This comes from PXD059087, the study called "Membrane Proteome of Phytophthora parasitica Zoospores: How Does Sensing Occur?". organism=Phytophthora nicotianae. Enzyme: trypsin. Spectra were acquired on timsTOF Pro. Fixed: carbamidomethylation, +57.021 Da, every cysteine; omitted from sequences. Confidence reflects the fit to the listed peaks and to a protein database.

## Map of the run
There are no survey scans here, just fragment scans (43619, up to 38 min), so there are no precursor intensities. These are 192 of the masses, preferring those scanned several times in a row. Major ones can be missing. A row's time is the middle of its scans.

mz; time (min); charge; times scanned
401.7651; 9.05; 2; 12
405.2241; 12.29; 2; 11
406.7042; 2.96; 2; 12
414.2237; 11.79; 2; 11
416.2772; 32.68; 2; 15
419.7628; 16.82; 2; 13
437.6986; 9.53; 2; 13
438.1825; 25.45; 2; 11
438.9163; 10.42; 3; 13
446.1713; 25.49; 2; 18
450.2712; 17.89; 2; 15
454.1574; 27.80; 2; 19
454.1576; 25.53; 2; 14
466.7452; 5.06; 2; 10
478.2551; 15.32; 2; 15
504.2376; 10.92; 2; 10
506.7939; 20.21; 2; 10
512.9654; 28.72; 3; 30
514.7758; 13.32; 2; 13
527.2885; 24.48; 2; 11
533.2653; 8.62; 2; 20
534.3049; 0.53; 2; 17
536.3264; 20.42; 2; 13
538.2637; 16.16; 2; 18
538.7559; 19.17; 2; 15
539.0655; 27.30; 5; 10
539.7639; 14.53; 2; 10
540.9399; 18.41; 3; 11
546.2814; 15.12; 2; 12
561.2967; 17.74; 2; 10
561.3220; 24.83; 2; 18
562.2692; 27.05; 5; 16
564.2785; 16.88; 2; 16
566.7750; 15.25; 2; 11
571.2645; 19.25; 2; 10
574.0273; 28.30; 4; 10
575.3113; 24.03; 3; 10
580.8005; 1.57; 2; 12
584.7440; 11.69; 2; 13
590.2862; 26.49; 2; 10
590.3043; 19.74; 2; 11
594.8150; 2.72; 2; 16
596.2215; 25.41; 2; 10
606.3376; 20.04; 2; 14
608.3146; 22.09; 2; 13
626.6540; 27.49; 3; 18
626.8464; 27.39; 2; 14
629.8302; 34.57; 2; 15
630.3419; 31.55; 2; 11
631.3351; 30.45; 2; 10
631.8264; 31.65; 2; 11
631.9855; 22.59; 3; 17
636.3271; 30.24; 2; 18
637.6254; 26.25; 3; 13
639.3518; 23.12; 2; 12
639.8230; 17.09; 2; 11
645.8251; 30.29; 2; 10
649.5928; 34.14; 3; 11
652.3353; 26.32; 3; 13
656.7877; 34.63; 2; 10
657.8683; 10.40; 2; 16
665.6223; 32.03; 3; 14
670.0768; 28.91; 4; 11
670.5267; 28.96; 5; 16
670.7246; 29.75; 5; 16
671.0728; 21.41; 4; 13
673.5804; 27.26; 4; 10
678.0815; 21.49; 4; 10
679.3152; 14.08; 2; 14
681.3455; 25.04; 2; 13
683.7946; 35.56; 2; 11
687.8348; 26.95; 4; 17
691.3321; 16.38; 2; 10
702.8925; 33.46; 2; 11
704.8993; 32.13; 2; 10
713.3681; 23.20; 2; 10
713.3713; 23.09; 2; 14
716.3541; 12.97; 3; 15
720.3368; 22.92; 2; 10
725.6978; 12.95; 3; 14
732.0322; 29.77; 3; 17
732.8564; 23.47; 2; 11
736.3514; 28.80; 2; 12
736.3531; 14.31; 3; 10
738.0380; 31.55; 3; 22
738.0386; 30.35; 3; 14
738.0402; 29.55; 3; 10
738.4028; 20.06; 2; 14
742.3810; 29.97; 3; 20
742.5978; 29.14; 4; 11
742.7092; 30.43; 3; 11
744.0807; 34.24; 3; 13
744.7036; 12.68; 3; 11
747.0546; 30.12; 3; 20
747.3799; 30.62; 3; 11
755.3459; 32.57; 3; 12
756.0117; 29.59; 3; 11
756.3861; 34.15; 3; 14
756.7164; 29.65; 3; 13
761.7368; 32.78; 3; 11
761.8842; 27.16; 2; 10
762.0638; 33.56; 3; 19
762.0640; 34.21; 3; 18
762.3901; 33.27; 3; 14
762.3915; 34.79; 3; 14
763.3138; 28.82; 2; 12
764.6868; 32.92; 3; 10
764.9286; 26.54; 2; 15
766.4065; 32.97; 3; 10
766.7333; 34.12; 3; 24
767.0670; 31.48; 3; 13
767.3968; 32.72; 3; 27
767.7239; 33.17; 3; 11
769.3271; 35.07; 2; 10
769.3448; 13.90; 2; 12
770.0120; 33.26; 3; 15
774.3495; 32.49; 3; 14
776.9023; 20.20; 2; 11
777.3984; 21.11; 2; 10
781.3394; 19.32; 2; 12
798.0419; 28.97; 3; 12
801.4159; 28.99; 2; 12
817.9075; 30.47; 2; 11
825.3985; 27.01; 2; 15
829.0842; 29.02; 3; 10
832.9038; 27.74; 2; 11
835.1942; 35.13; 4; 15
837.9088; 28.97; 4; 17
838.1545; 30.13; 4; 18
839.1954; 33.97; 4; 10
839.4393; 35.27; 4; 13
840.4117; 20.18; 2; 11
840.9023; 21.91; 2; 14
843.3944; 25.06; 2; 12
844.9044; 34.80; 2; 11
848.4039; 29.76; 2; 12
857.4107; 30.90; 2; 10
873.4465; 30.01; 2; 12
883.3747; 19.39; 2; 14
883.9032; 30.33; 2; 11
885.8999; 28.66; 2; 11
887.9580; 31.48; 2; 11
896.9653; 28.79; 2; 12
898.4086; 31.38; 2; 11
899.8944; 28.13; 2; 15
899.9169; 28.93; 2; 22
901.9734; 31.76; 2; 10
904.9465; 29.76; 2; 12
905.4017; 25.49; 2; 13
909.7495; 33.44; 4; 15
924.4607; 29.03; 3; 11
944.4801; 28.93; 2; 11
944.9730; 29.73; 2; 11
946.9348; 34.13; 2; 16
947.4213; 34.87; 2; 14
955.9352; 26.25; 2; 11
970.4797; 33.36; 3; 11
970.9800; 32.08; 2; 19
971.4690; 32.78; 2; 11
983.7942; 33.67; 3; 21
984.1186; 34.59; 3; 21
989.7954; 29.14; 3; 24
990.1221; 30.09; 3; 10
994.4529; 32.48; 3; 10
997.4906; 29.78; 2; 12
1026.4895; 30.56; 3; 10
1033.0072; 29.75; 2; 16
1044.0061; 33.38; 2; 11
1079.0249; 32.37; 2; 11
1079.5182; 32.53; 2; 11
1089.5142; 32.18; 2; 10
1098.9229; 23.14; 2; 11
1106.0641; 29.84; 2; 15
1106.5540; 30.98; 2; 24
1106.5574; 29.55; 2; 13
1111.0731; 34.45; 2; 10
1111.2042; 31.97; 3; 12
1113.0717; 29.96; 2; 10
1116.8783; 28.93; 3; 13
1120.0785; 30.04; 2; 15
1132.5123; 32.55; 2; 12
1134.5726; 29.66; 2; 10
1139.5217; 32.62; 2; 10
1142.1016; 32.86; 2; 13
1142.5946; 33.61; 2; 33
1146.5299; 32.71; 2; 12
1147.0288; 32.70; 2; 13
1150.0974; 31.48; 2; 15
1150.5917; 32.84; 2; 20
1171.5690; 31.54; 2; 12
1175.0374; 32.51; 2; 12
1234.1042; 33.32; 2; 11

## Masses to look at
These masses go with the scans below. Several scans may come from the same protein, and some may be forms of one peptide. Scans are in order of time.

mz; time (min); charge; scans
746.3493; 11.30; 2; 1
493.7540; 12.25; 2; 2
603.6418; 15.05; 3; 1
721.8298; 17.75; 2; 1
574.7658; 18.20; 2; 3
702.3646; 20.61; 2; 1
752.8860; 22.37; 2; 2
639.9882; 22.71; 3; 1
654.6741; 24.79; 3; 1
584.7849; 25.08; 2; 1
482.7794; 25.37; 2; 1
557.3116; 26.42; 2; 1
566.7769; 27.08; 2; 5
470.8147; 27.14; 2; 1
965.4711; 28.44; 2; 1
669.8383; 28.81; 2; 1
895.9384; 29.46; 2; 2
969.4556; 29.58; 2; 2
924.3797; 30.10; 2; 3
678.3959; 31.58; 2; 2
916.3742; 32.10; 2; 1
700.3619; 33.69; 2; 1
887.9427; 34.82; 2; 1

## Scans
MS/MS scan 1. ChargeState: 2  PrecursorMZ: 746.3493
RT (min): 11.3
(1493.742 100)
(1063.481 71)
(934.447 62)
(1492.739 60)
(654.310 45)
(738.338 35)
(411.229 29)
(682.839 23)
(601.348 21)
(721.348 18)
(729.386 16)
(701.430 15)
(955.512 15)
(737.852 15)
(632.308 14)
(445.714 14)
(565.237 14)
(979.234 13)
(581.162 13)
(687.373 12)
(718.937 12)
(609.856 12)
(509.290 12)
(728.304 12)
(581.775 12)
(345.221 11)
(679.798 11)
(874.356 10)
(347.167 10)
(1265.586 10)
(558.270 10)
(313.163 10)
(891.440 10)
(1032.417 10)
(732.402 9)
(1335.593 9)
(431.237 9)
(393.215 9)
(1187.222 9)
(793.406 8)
Fragment ions: y3 = 345.22, b4-H2O = 411.23, b5 = 558.27, y11(2+) = 581.78, y12(2+) = 632.31, y7 = 687.37, parent-NH3(2+) = 737.85, b8-H2O = 874.36, y9 = 934.45, y10 = 1063.48
Possible identities:
1. EVTVESCSGPTPTK [probable]

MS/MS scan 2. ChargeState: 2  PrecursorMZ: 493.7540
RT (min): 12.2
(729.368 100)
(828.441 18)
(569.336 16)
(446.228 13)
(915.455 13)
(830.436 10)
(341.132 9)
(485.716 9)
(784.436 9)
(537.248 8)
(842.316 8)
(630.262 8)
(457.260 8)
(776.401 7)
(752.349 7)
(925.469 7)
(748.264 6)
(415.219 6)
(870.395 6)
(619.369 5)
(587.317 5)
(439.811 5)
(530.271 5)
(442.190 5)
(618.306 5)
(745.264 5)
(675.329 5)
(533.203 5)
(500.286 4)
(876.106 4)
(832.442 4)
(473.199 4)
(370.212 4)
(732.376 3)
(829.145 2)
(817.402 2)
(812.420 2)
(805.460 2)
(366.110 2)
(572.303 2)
Fragment ions: b5 = 533.20, y5 = 569.34, y6 = 729.37, y7 = 828.44, y8 = 915.46
Possible identities:
1. ASVCDIPPK [secure]

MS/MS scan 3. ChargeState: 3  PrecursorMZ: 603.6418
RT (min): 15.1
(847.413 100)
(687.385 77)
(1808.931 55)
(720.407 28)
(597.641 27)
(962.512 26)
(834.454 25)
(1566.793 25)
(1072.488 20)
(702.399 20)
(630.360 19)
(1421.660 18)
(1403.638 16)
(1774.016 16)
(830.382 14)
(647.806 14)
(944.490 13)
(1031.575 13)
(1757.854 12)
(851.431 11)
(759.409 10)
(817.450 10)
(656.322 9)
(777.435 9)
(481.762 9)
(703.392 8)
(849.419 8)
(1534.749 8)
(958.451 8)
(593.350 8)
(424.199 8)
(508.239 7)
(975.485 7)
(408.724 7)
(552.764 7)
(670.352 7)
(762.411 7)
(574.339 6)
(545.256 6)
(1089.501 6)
Fragment ions: b8-H2O(2+) = 408.72, b9(2+) = 481.76, y10-NH3(2+) = 508.24, y11(2+) = 545.26, b10-H2O(2+) = 552.76, b5-H2O = 574.34, parent-H2O(3+) = 597.64, y6 = 630.36, y7-NH3 = 670.35, y7 = 687.39, b6-H2O = 702.40, b6-NH3 = 703.39, b6 = 720.41, b7-H2O = 759.41, b7 = 777.44, y8-NH3 = 830.38, b8 = 834.45, y8 = 847.41, b9-H2O = 944.49, y9-NH3 = 958.45, b9 = 962.51, y9 = 975.49, y11-NH3 = 1072.49, y11 = 1089.50, b13-H2O = 1403.64, b13 = 1421.66, b14 = 1534.75, y15 = 1566.79
Possible identities:
1. ELVHIQGGQCGNQIGAK [secure]

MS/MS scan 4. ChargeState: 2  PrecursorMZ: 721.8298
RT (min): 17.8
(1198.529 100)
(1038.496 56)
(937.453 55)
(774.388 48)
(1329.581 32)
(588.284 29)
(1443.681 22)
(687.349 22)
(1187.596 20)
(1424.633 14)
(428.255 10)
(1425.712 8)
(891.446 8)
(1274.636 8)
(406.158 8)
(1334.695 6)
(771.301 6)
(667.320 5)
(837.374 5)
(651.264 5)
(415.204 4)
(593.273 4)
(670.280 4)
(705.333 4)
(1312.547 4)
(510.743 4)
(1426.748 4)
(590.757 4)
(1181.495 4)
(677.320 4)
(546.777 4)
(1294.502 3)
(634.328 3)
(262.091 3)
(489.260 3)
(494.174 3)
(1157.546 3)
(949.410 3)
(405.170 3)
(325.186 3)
Fragment ions: b3 = 405.17, y4 = 428.26, y9-H2O(2+) = 510.74, y5 = 588.28, y10-H2O(2+) = 590.76, b5-H2O = 651.26, y6 = 687.35, y7 = 774.39, b7-H2O = 837.37, y8 = 937.45, y9 = 1038.50, b10-H2O = 1181.50, y10 = 1198.53, y11-NH3 = 1312.55, y11 = 1329.58
Possible identities:
1. IMCTYSVCPSPK [secure]

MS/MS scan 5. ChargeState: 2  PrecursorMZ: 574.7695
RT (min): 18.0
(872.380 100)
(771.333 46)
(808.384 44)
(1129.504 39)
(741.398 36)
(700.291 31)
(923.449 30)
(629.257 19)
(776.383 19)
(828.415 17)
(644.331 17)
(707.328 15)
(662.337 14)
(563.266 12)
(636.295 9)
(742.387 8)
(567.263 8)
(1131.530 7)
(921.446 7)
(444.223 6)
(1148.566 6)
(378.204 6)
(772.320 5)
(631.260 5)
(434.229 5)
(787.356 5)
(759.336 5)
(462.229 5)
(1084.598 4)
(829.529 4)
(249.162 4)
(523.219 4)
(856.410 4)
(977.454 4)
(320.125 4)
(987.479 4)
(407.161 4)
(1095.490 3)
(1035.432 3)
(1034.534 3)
Fragment ions: a2 = 249.16, b3 = 378.20, y4 = 629.26, y5-CH4SO = 636.30, y5 = 700.29, y6-CH4SO = 707.33, y6 = 771.33, y7-CH4SO = 808.38, y7 = 872.38
Possible identities:
1. YLTAACM(ox)FR [secure]
Probable co-eluting peptide: DGFSPPEDGVK, 2+, precursor 574.27. Ions: b3 = 320.13, b4 = 407.16, y6 = 644.33, y8 = 828.42

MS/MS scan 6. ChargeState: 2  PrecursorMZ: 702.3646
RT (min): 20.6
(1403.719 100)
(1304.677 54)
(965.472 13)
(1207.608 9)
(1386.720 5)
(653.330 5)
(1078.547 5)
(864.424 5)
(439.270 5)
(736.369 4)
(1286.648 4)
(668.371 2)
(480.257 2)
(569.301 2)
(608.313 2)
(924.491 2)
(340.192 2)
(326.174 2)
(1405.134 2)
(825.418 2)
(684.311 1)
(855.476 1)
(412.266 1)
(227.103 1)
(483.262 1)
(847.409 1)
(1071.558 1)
Fragment ions: b3 = 326.17, PEL internal = 340.19, y4 = 480.26, PELTQ internal = 569.30, y5 = 608.31, b6 = 668.37, y6 = 736.37, y7-NH3 = 847.41, y7 = 864.42, b8 = 924.49, y8 = 965.47, b9 = 1071.56, y9 = 1078.55, y10 = 1207.61, y11-H2O = 1286.65, y11 = 1304.68
Possible identities:
1. VPELTQQQFDAK [secure]

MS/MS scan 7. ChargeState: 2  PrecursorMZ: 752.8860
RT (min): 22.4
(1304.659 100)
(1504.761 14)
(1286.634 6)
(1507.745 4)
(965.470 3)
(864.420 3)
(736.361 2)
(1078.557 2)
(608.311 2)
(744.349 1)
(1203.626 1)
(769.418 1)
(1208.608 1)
Against scan 6, this peptide measures about 101.04 Da heavier. Shared peaks include that scan's y5, y6, y7, y8, y9 and y11. Shifted by that mass: scan 6's b6 to 769.42 (b7 here).
Fragment ions: y5 = 608.31, y6 = 736.36, b7 = 769.42, y7 = 864.42, y8 = 965.47, y9 = 1078.56, y11-H2O = 1286.63, y11 = 1304.66, parent = 1504.76
Possible identities:
1. TVPELTQQQFDAK [secure]

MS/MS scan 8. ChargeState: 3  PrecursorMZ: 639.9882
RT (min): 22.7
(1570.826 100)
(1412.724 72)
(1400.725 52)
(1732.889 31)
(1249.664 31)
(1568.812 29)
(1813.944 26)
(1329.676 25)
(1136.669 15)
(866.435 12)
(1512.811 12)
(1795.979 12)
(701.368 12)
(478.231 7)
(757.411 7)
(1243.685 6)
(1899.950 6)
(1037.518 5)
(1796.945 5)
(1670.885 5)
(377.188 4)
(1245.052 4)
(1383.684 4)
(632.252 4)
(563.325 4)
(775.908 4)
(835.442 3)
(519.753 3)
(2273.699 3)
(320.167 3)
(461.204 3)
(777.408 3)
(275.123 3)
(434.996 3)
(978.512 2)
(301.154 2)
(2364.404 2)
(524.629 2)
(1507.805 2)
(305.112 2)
Fragment ions: y4 = 563.33, y14-H2O(2+) = 775.91, y7 = 835.44, y15(2+) = 866.44, y9 = 1037.52, y11 = 1249.66, y12 = 1412.72, y14 = 1568.81
Possible identities:
1. GEYGVYLVSDGTNKPYR [probable]

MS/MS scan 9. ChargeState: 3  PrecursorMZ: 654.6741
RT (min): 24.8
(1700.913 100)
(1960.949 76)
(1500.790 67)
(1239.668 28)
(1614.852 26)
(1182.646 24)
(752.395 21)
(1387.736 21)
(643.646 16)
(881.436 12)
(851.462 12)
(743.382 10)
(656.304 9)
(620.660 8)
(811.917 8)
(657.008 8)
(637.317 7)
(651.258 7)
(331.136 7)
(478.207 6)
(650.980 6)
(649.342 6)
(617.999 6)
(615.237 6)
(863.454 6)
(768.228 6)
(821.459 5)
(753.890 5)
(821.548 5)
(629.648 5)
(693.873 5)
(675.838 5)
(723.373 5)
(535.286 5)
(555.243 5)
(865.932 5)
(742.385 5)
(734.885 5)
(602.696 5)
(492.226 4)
Fragment ions: b3-H2O = 331.14, y13(2+) = 693.87, y14-NH3(2+) = 742.39, y11 = 1182.65, y12 = 1239.67, y14 = 1500.79, y16 = 1700.91
Possible identities:
1. NFSINFGPQHPAAHGVLR [probable]

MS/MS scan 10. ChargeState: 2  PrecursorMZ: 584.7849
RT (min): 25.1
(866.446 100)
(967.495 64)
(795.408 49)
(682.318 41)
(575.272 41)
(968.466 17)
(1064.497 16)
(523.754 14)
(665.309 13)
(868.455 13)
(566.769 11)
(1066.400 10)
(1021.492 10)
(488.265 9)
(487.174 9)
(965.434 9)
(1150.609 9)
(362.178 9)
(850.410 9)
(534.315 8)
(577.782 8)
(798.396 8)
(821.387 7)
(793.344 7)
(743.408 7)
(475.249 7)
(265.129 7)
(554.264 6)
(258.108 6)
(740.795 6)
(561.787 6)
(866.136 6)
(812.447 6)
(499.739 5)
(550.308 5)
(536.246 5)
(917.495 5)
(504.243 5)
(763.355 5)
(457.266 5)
Fragment ions: QE internal = 258.11, y8-H2O(2+) = 475.25, y4 = 554.26, y5 = 682.32, y6 = 795.41, y7 = 866.45, y8 = 967.50
Possible identities:
1. NSTAIQEMFK [secure]

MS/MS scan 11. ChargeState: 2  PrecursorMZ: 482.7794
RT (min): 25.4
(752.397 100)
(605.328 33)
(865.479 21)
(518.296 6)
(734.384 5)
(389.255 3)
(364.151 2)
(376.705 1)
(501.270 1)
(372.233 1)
Fragment ions: FSE internal = 364.15, y6(2+) = 376.71, y3 = 389.26, y4-NH3 = 501.27, y4 = 518.30, y5 = 605.33, y6-H2O = 734.38, y6 = 752.40, y7 = 865.48
Possible identities:
1. VLFSEITR [secure]

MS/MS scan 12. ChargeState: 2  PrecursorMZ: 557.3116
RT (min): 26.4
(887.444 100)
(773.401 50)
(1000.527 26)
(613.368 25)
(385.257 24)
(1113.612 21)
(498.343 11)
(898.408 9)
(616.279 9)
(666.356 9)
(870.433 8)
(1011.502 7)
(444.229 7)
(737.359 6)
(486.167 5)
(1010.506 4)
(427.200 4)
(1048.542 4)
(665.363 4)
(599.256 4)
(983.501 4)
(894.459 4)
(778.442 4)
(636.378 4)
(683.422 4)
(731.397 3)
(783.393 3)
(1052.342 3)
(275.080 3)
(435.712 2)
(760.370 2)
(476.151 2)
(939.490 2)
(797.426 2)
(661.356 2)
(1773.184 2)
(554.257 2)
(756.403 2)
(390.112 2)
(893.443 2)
Fragment ions: NC internal = 275.08, y3 = 385.26, NCD internal = 390.11, y7-NH3(2+) = 435.71, y7(2+) = 444.23, y4 = 498.34, b5-NH3 = 599.26, y5 = 613.37, b5 = 616.28, y6 = 773.40, y7 = 887.44, y8-NH3 = 983.50, y8 = 1000.53, parent = 1113.61
Possible identities:
1. LLNCDIPLR [secure]

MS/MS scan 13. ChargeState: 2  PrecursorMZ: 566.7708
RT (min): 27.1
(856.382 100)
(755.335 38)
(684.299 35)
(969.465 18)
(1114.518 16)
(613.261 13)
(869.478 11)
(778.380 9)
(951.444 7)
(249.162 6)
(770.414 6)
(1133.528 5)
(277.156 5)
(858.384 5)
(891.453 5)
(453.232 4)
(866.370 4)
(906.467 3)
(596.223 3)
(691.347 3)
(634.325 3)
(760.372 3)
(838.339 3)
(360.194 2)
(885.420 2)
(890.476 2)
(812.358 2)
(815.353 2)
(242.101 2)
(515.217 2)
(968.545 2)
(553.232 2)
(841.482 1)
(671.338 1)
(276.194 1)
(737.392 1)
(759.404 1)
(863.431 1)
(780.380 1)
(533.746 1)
Compared with scan 5, this peptide measures about 16.00 Da lighter. Moved by the same mass: scan 5's y4 to 613.26, y5 to 684.30, y6 to 755.34, y7 to 856.38.
Fragment ions: a2 = 249.16, b2 = 277.16, b3-H2O = 360.19, y3 = 453.23, y4 = 613.26, y5 = 684.30, y6 = 755.34, y7 = 856.38, y8 = 969.47
Possible identities:
1. YLTAACMFR [secure]

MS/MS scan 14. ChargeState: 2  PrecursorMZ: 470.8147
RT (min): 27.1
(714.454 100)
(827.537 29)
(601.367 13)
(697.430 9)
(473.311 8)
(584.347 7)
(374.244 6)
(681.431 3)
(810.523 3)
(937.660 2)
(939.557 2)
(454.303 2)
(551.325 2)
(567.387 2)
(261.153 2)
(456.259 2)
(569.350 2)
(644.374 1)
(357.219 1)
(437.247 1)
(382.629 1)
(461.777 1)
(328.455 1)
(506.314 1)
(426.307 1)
Fragment ions: y2 = 261.15, y3-NH3 = 357.22, y3 = 374.24, ILQV internal = 454.30, y4 = 473.31, b5 = 567.39, y5-NH3 = 584.35, y5 = 601.37, y6-NH3 = 697.43, y6 = 714.45, y7 = 827.54
Possible identities:
1. IILQVLNK [secure]

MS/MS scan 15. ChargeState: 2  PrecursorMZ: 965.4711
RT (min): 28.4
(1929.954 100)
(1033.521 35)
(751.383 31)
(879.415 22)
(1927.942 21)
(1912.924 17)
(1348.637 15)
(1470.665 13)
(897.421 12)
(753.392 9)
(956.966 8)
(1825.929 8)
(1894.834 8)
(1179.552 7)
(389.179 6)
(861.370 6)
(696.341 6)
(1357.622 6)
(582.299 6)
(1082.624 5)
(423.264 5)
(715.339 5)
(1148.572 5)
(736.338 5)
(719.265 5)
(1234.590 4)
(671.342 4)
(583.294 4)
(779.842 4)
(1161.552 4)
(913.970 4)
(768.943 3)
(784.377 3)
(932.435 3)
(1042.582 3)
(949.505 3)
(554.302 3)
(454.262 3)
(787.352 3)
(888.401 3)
Fragment ions: y3 = 423.26, a5 = 554.30, b5 = 582.30, y4 = 583.29, b6 = 696.34, y6 = 751.38, b8-H2O = 879.42, b8 = 897.42, parent-NH3(2+) = 956.97, y9 = 1033.52, b11-H2O = 1161.55, b11 = 1179.55, y11 = 1234.59, y12 = 1348.64
Possible identities:
1. AYTFVNSNPGQPACYLK [probable]

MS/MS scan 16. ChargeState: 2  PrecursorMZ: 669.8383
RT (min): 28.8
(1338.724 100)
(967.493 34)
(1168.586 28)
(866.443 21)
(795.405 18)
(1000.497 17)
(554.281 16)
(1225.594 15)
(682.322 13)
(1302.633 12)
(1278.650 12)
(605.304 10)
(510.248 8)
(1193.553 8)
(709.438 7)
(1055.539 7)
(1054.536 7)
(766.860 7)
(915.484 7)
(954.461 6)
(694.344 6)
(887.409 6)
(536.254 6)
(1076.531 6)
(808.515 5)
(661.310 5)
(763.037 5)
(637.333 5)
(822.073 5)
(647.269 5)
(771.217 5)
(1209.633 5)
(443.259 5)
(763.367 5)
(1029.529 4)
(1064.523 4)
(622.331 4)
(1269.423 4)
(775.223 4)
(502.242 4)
Against scan 10, this peptide measures about 170.11 Da heavier. Shared peaks include scan 10's y5, y6, y7 and y8.
Fragment ions: y4-H2O = 536.25, y5 = 682.32, y6 = 795.41, y7 = 866.44, y8 = 967.49, y9 = 1054.54, y9 isotope = 1055.54, y10 = 1168.59, y11 = 1225.59
Possible identities:
1. IGNSTAIQEMFK [secure]

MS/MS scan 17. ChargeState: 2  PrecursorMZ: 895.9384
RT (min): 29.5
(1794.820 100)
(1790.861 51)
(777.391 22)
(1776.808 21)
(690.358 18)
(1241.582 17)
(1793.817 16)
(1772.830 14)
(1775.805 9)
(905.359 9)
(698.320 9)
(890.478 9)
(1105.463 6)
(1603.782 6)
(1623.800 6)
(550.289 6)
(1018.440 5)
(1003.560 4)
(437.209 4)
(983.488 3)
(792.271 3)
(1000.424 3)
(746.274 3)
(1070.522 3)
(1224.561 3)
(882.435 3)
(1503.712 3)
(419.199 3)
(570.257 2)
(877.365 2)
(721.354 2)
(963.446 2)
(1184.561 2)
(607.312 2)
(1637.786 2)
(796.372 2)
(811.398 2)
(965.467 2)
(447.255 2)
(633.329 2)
Fragment ions: b4-H2O = 419.20, b4 = 437.21, b5 = 550.29, y4 = 570.26, b6 = 607.31, y5 = 698.32, b7 = 721.35, y6 = 811.40, y7 = 882.44, b10-NH3 = 963.45, y8-H2O = 965.47, y8 = 983.49, y9 = 1070.52, y10 = 1184.56, y11-NH3 = 1224.56, y11 = 1241.58, parent = 1790.86
Possible identities:
1. STTFIGNSTAIQEM(ox)FK [secure]

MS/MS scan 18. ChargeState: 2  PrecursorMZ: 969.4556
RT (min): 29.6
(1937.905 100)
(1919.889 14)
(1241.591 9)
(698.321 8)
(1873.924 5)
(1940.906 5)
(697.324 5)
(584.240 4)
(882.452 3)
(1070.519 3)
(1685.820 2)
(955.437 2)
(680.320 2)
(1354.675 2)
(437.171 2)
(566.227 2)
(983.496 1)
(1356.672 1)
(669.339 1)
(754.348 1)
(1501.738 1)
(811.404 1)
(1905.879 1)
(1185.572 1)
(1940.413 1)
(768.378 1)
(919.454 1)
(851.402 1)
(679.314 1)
Compared with scan 17, the neutral mass is about 147.03 Da heavier. Shared peaks include that scan's y5, y6, y7, y8, y9 and y11. Moved by the same mass: that scan's b4 to 584.24 (b5 here), b5 to 697.32 (b6 here), b6 to 754.35 (b7 here).
Fragment ions: b4 = 437.17, b5-H2O = 566.23, b5 = 584.24, b6-H2O = 679.31, y5-H2O = 680.32, b6 = 697.32, y5 = 698.32, b7 = 754.35, y6 = 811.40, y7 = 882.45, b9 = 955.44, y8 = 983.50, y9 = 1070.52, y11 = 1241.59, y12 = 1354.68, y13 = 1501.74, y15-H2O = 1685.82, parent = 1937.91
Possible identities:
1. M(ox)STTFIGNSTAIQEM(ox)FK [secure]

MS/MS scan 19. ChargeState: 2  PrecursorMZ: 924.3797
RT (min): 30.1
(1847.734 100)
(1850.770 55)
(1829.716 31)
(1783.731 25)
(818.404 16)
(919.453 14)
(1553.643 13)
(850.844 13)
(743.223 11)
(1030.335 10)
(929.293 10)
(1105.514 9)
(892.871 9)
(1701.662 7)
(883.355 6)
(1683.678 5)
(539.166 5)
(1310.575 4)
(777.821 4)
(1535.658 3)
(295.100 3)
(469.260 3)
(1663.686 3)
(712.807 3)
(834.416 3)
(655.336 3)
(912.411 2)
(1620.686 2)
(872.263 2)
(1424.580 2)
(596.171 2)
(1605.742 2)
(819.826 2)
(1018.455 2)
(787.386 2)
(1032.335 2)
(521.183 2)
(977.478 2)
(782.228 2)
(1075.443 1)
Fragment ions: y2 = 295.10, b4 = 469.26, y4 = 539.17, b5 = 655.34, b12(2+) = 712.81, y6 = 743.22, b6 = 818.40, b14(2+) = 850.84, y7 = 872.26, b7 = 919.45, y8 = 929.29, y9 = 1030.34, b9 = 1105.51, b12 = 1424.58, b13 = 1553.64, parent = 1847.73
Possible identities:
1. AFLHWYTGEGM(ox)DEM(ox)E [probable]

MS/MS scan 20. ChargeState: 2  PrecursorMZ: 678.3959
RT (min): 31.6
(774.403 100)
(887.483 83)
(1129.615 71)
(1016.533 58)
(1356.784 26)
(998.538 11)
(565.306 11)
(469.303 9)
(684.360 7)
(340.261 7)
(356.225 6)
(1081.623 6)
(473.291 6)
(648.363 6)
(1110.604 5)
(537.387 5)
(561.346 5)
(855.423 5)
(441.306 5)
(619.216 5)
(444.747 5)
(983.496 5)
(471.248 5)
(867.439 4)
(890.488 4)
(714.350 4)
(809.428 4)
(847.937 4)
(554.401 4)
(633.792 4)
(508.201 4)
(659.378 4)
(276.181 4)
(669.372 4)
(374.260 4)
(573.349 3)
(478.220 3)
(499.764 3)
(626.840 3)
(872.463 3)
Fragment ions: b3 = 340.26, a4 = 441.31, b4 = 469.30, LELN(deam) internal = 471.25, y9-H2O(2+) = 499.76, y10(2+) = 565.31, y6 = 659.38, y7 = 774.40, y8 = 887.48, y9 = 1016.53, b10 = 1081.62, y10 = 1129.62
Possible identities:
1. LILELN(deam)GEVVQK [secure]

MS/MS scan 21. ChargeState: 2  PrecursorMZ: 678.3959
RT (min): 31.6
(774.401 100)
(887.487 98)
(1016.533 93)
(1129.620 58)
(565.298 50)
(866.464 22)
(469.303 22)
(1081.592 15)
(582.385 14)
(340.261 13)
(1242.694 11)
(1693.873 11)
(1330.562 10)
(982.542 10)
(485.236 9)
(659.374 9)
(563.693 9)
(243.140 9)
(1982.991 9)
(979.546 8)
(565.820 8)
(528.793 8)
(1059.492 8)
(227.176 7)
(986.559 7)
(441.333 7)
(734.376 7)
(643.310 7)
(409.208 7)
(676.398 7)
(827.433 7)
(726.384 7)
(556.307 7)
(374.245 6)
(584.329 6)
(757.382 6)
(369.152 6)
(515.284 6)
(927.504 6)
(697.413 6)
The same precursor as scan 20 and at about the same time. The peaks in common include that scan's b3, b4, y6, y7, y8, y9 and y10.
Fragment ions: b2 = 227.18, b3 = 340.26, y3 = 374.25, b4 = 469.30, y10-H2O(2+) = 556.31, b5 = 582.39, y6 = 659.37, b6 = 697.41, y7-NH3 = 757.38, y7 = 774.40, b8-NH3 = 866.46, y8 = 887.49, b9 = 982.54, y9 = 1016.53, y10 = 1129.62, y11 = 1242.69
Possible identities:
1. LILELN(deam)GEVVQK [secure]

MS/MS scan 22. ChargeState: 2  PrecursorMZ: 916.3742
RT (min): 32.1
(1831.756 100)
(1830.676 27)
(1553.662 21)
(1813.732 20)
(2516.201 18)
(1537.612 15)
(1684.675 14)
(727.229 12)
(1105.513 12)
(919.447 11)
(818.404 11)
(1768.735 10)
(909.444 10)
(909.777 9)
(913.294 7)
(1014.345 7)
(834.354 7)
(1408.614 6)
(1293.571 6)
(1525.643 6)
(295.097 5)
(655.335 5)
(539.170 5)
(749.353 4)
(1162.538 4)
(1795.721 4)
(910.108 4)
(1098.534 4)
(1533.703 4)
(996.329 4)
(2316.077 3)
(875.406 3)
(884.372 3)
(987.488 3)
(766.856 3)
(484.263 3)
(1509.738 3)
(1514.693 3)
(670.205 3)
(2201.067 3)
Against scan 19, the neutral mass is about 16.01 Da lighter. Shared peaks include scan 19's b5, b6, b7, b9, y2 and y4. Moved by the same mass: that scan's y6 to 727.23, y8 to 913.29, y9 to 1014.35.
Fragment ions: y2 = 295.10, y4 = 539.17, b5 = 655.34, y5 = 670.21, y6 = 727.23, b6 = 818.40, parent-CH4SO(2+) = 884.37, y8 = 913.29, b7 = 919.45, y9-H2O = 996.33, y9 = 1014.35, b9 = 1105.51, b10 = 1162.54, b11 = 1293.57, b12 = 1408.61, b14 = 1684.68
Possible identities:
1. AFLHWYTGEGMDEM(ox)E [secure]

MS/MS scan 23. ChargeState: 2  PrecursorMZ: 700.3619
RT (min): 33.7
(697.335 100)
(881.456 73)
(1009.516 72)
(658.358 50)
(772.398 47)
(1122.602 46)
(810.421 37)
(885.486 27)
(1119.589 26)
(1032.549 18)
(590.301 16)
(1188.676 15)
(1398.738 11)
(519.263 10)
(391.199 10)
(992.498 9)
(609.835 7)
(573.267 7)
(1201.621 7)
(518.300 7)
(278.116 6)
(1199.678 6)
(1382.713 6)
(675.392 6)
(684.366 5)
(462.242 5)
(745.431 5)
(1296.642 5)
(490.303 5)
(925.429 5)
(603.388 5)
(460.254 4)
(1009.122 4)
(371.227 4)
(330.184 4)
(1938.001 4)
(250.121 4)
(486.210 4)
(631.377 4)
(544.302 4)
Fragment ions: a2 = 250.12, b2 = 278.12, b3 = 391.20, b4 = 519.26, b5-NH3 = 573.27, b5 = 590.30, y5 = 697.34, y6 = 810.42, y7 = 881.46, y8-NH3 = 992.50, y8 = 1009.52, y9 = 1122.60
Possible identities:
1. NYLQALPYFDR [secure]

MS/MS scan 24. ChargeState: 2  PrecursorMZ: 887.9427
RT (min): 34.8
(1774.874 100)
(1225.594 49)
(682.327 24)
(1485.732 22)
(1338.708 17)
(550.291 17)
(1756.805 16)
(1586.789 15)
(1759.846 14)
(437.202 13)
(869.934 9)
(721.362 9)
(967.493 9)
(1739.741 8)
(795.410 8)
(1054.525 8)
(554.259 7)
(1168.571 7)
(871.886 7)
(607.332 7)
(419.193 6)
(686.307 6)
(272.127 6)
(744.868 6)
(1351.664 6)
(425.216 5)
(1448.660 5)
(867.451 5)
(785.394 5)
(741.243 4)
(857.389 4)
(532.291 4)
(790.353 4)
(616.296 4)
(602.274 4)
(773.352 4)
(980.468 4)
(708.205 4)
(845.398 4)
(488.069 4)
Relative to scan 17, this peptide measures about 15.99 Da lighter. The peaks in common include scan 17's b4, b5 and b7. Shifted by that mass: scan 17's y4 to 554.26, y5 to 682.33, y6 to 795.41, y8 to 967.49, y9 to 1054.53.
Fragment ions: b3-H2O = 272.13, b4-H2O = 419.19, y3 = 425.22, b4 = 437.20, b5 = 550.29, y4 = 554.26, y5 = 682.33, b7 = 721.36, y14-NH3(2+) = 785.39, y6 = 795.41, y8 = 967.49, b10 = 980.47, y9 = 1054.53, y10 = 1168.57, y11 = 1225.59, y13 = 1485.73, y14 = 1586.79, parent = 1774.87
Possible identities:
1. STTFIGNSTAIQEMFK [secure]

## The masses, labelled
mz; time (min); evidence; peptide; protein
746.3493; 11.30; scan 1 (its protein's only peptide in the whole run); EVTVESCSGPTPTK; F5/8 type C domain-containing protein (W2KK49) (rests on one peptide)
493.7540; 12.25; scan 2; ASVCDIPPK; Tubulin beta chain (W2III5)
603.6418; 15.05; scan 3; ELVHIQGGQCGNQIGAK; Tubulin beta chain (W2III5)
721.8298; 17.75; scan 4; IMCTYSVCPSPK; Tubulin beta chain (W2III5)
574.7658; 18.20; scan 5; YLTAACM(ox)FR; Tubulin beta chain (W2III5)
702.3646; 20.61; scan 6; VPELTQQQFDAK; Tubulin beta chain (W2III5)
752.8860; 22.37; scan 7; TVPELTQQQFDAK; Tubulin beta chain (W2III5)
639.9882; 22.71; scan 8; GEYGVYLVSDGTNKPYR; nad7
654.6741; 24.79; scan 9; NFSINFGPQHPAAHGVLR; nad7
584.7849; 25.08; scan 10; NSTAIQEMFK; Tubulin beta chain (W2III5)
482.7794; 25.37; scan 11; VLFSEITR; nad7
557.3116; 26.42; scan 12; LLNCDIPLR; nad7
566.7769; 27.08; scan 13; YLTAACMFR; Tubulin beta chain (W2III5)
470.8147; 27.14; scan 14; IILQVLNK; nad7
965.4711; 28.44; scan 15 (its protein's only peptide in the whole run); AYTFVNSNPGQPACYLK; Apple domain-containing protein (W2L0R5) (rests on one peptide)
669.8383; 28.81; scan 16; IGNSTAIQEMFK; Tubulin beta chain (W2III5)
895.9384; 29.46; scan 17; STTFIGNSTAIQEM(ox)FK; Tubulin beta chain (W2III5)
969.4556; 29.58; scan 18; M(ox)STTFIGNSTAIQEM(ox)FK; Tubulin beta chain (W2III5)
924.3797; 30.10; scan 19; AFLHWYTGEGM(ox)DEM(ox)E; Tubulin beta chain (W2III5)
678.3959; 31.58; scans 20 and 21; LILELN(deam)GEVVQK; nad7
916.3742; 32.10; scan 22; AFLHWYTGEGMDEM(ox)E; Tubulin beta chain (W2III5)
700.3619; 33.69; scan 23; NYLQALPYFDR; nad7
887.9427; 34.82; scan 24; STTFIGNSTAIQEMFK; Tubulin beta chain (W2III5)

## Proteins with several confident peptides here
- Scans 2, 3, 4, 5, 6, 7, 10, 13, 16, 17, 18, 19, 22 and 24: 11 peptides of Tubulin beta chain (AM587_10007958, W2III5). These scans cover residues 3-19, 163-174, 285-297, 310-318, 351-359, 363-379 and 393-407 of its 446 residues.
- Scans 8, 9, 11, 12, 14, 20, 21 and 23: 7 peptides of NADH dehydrogenase subunit 7 (nad7, A0A222AK51). These scans cover residues 8-37, 57-67, 87-95, 101-108, 272-279 and 334-350 of its 392 residues.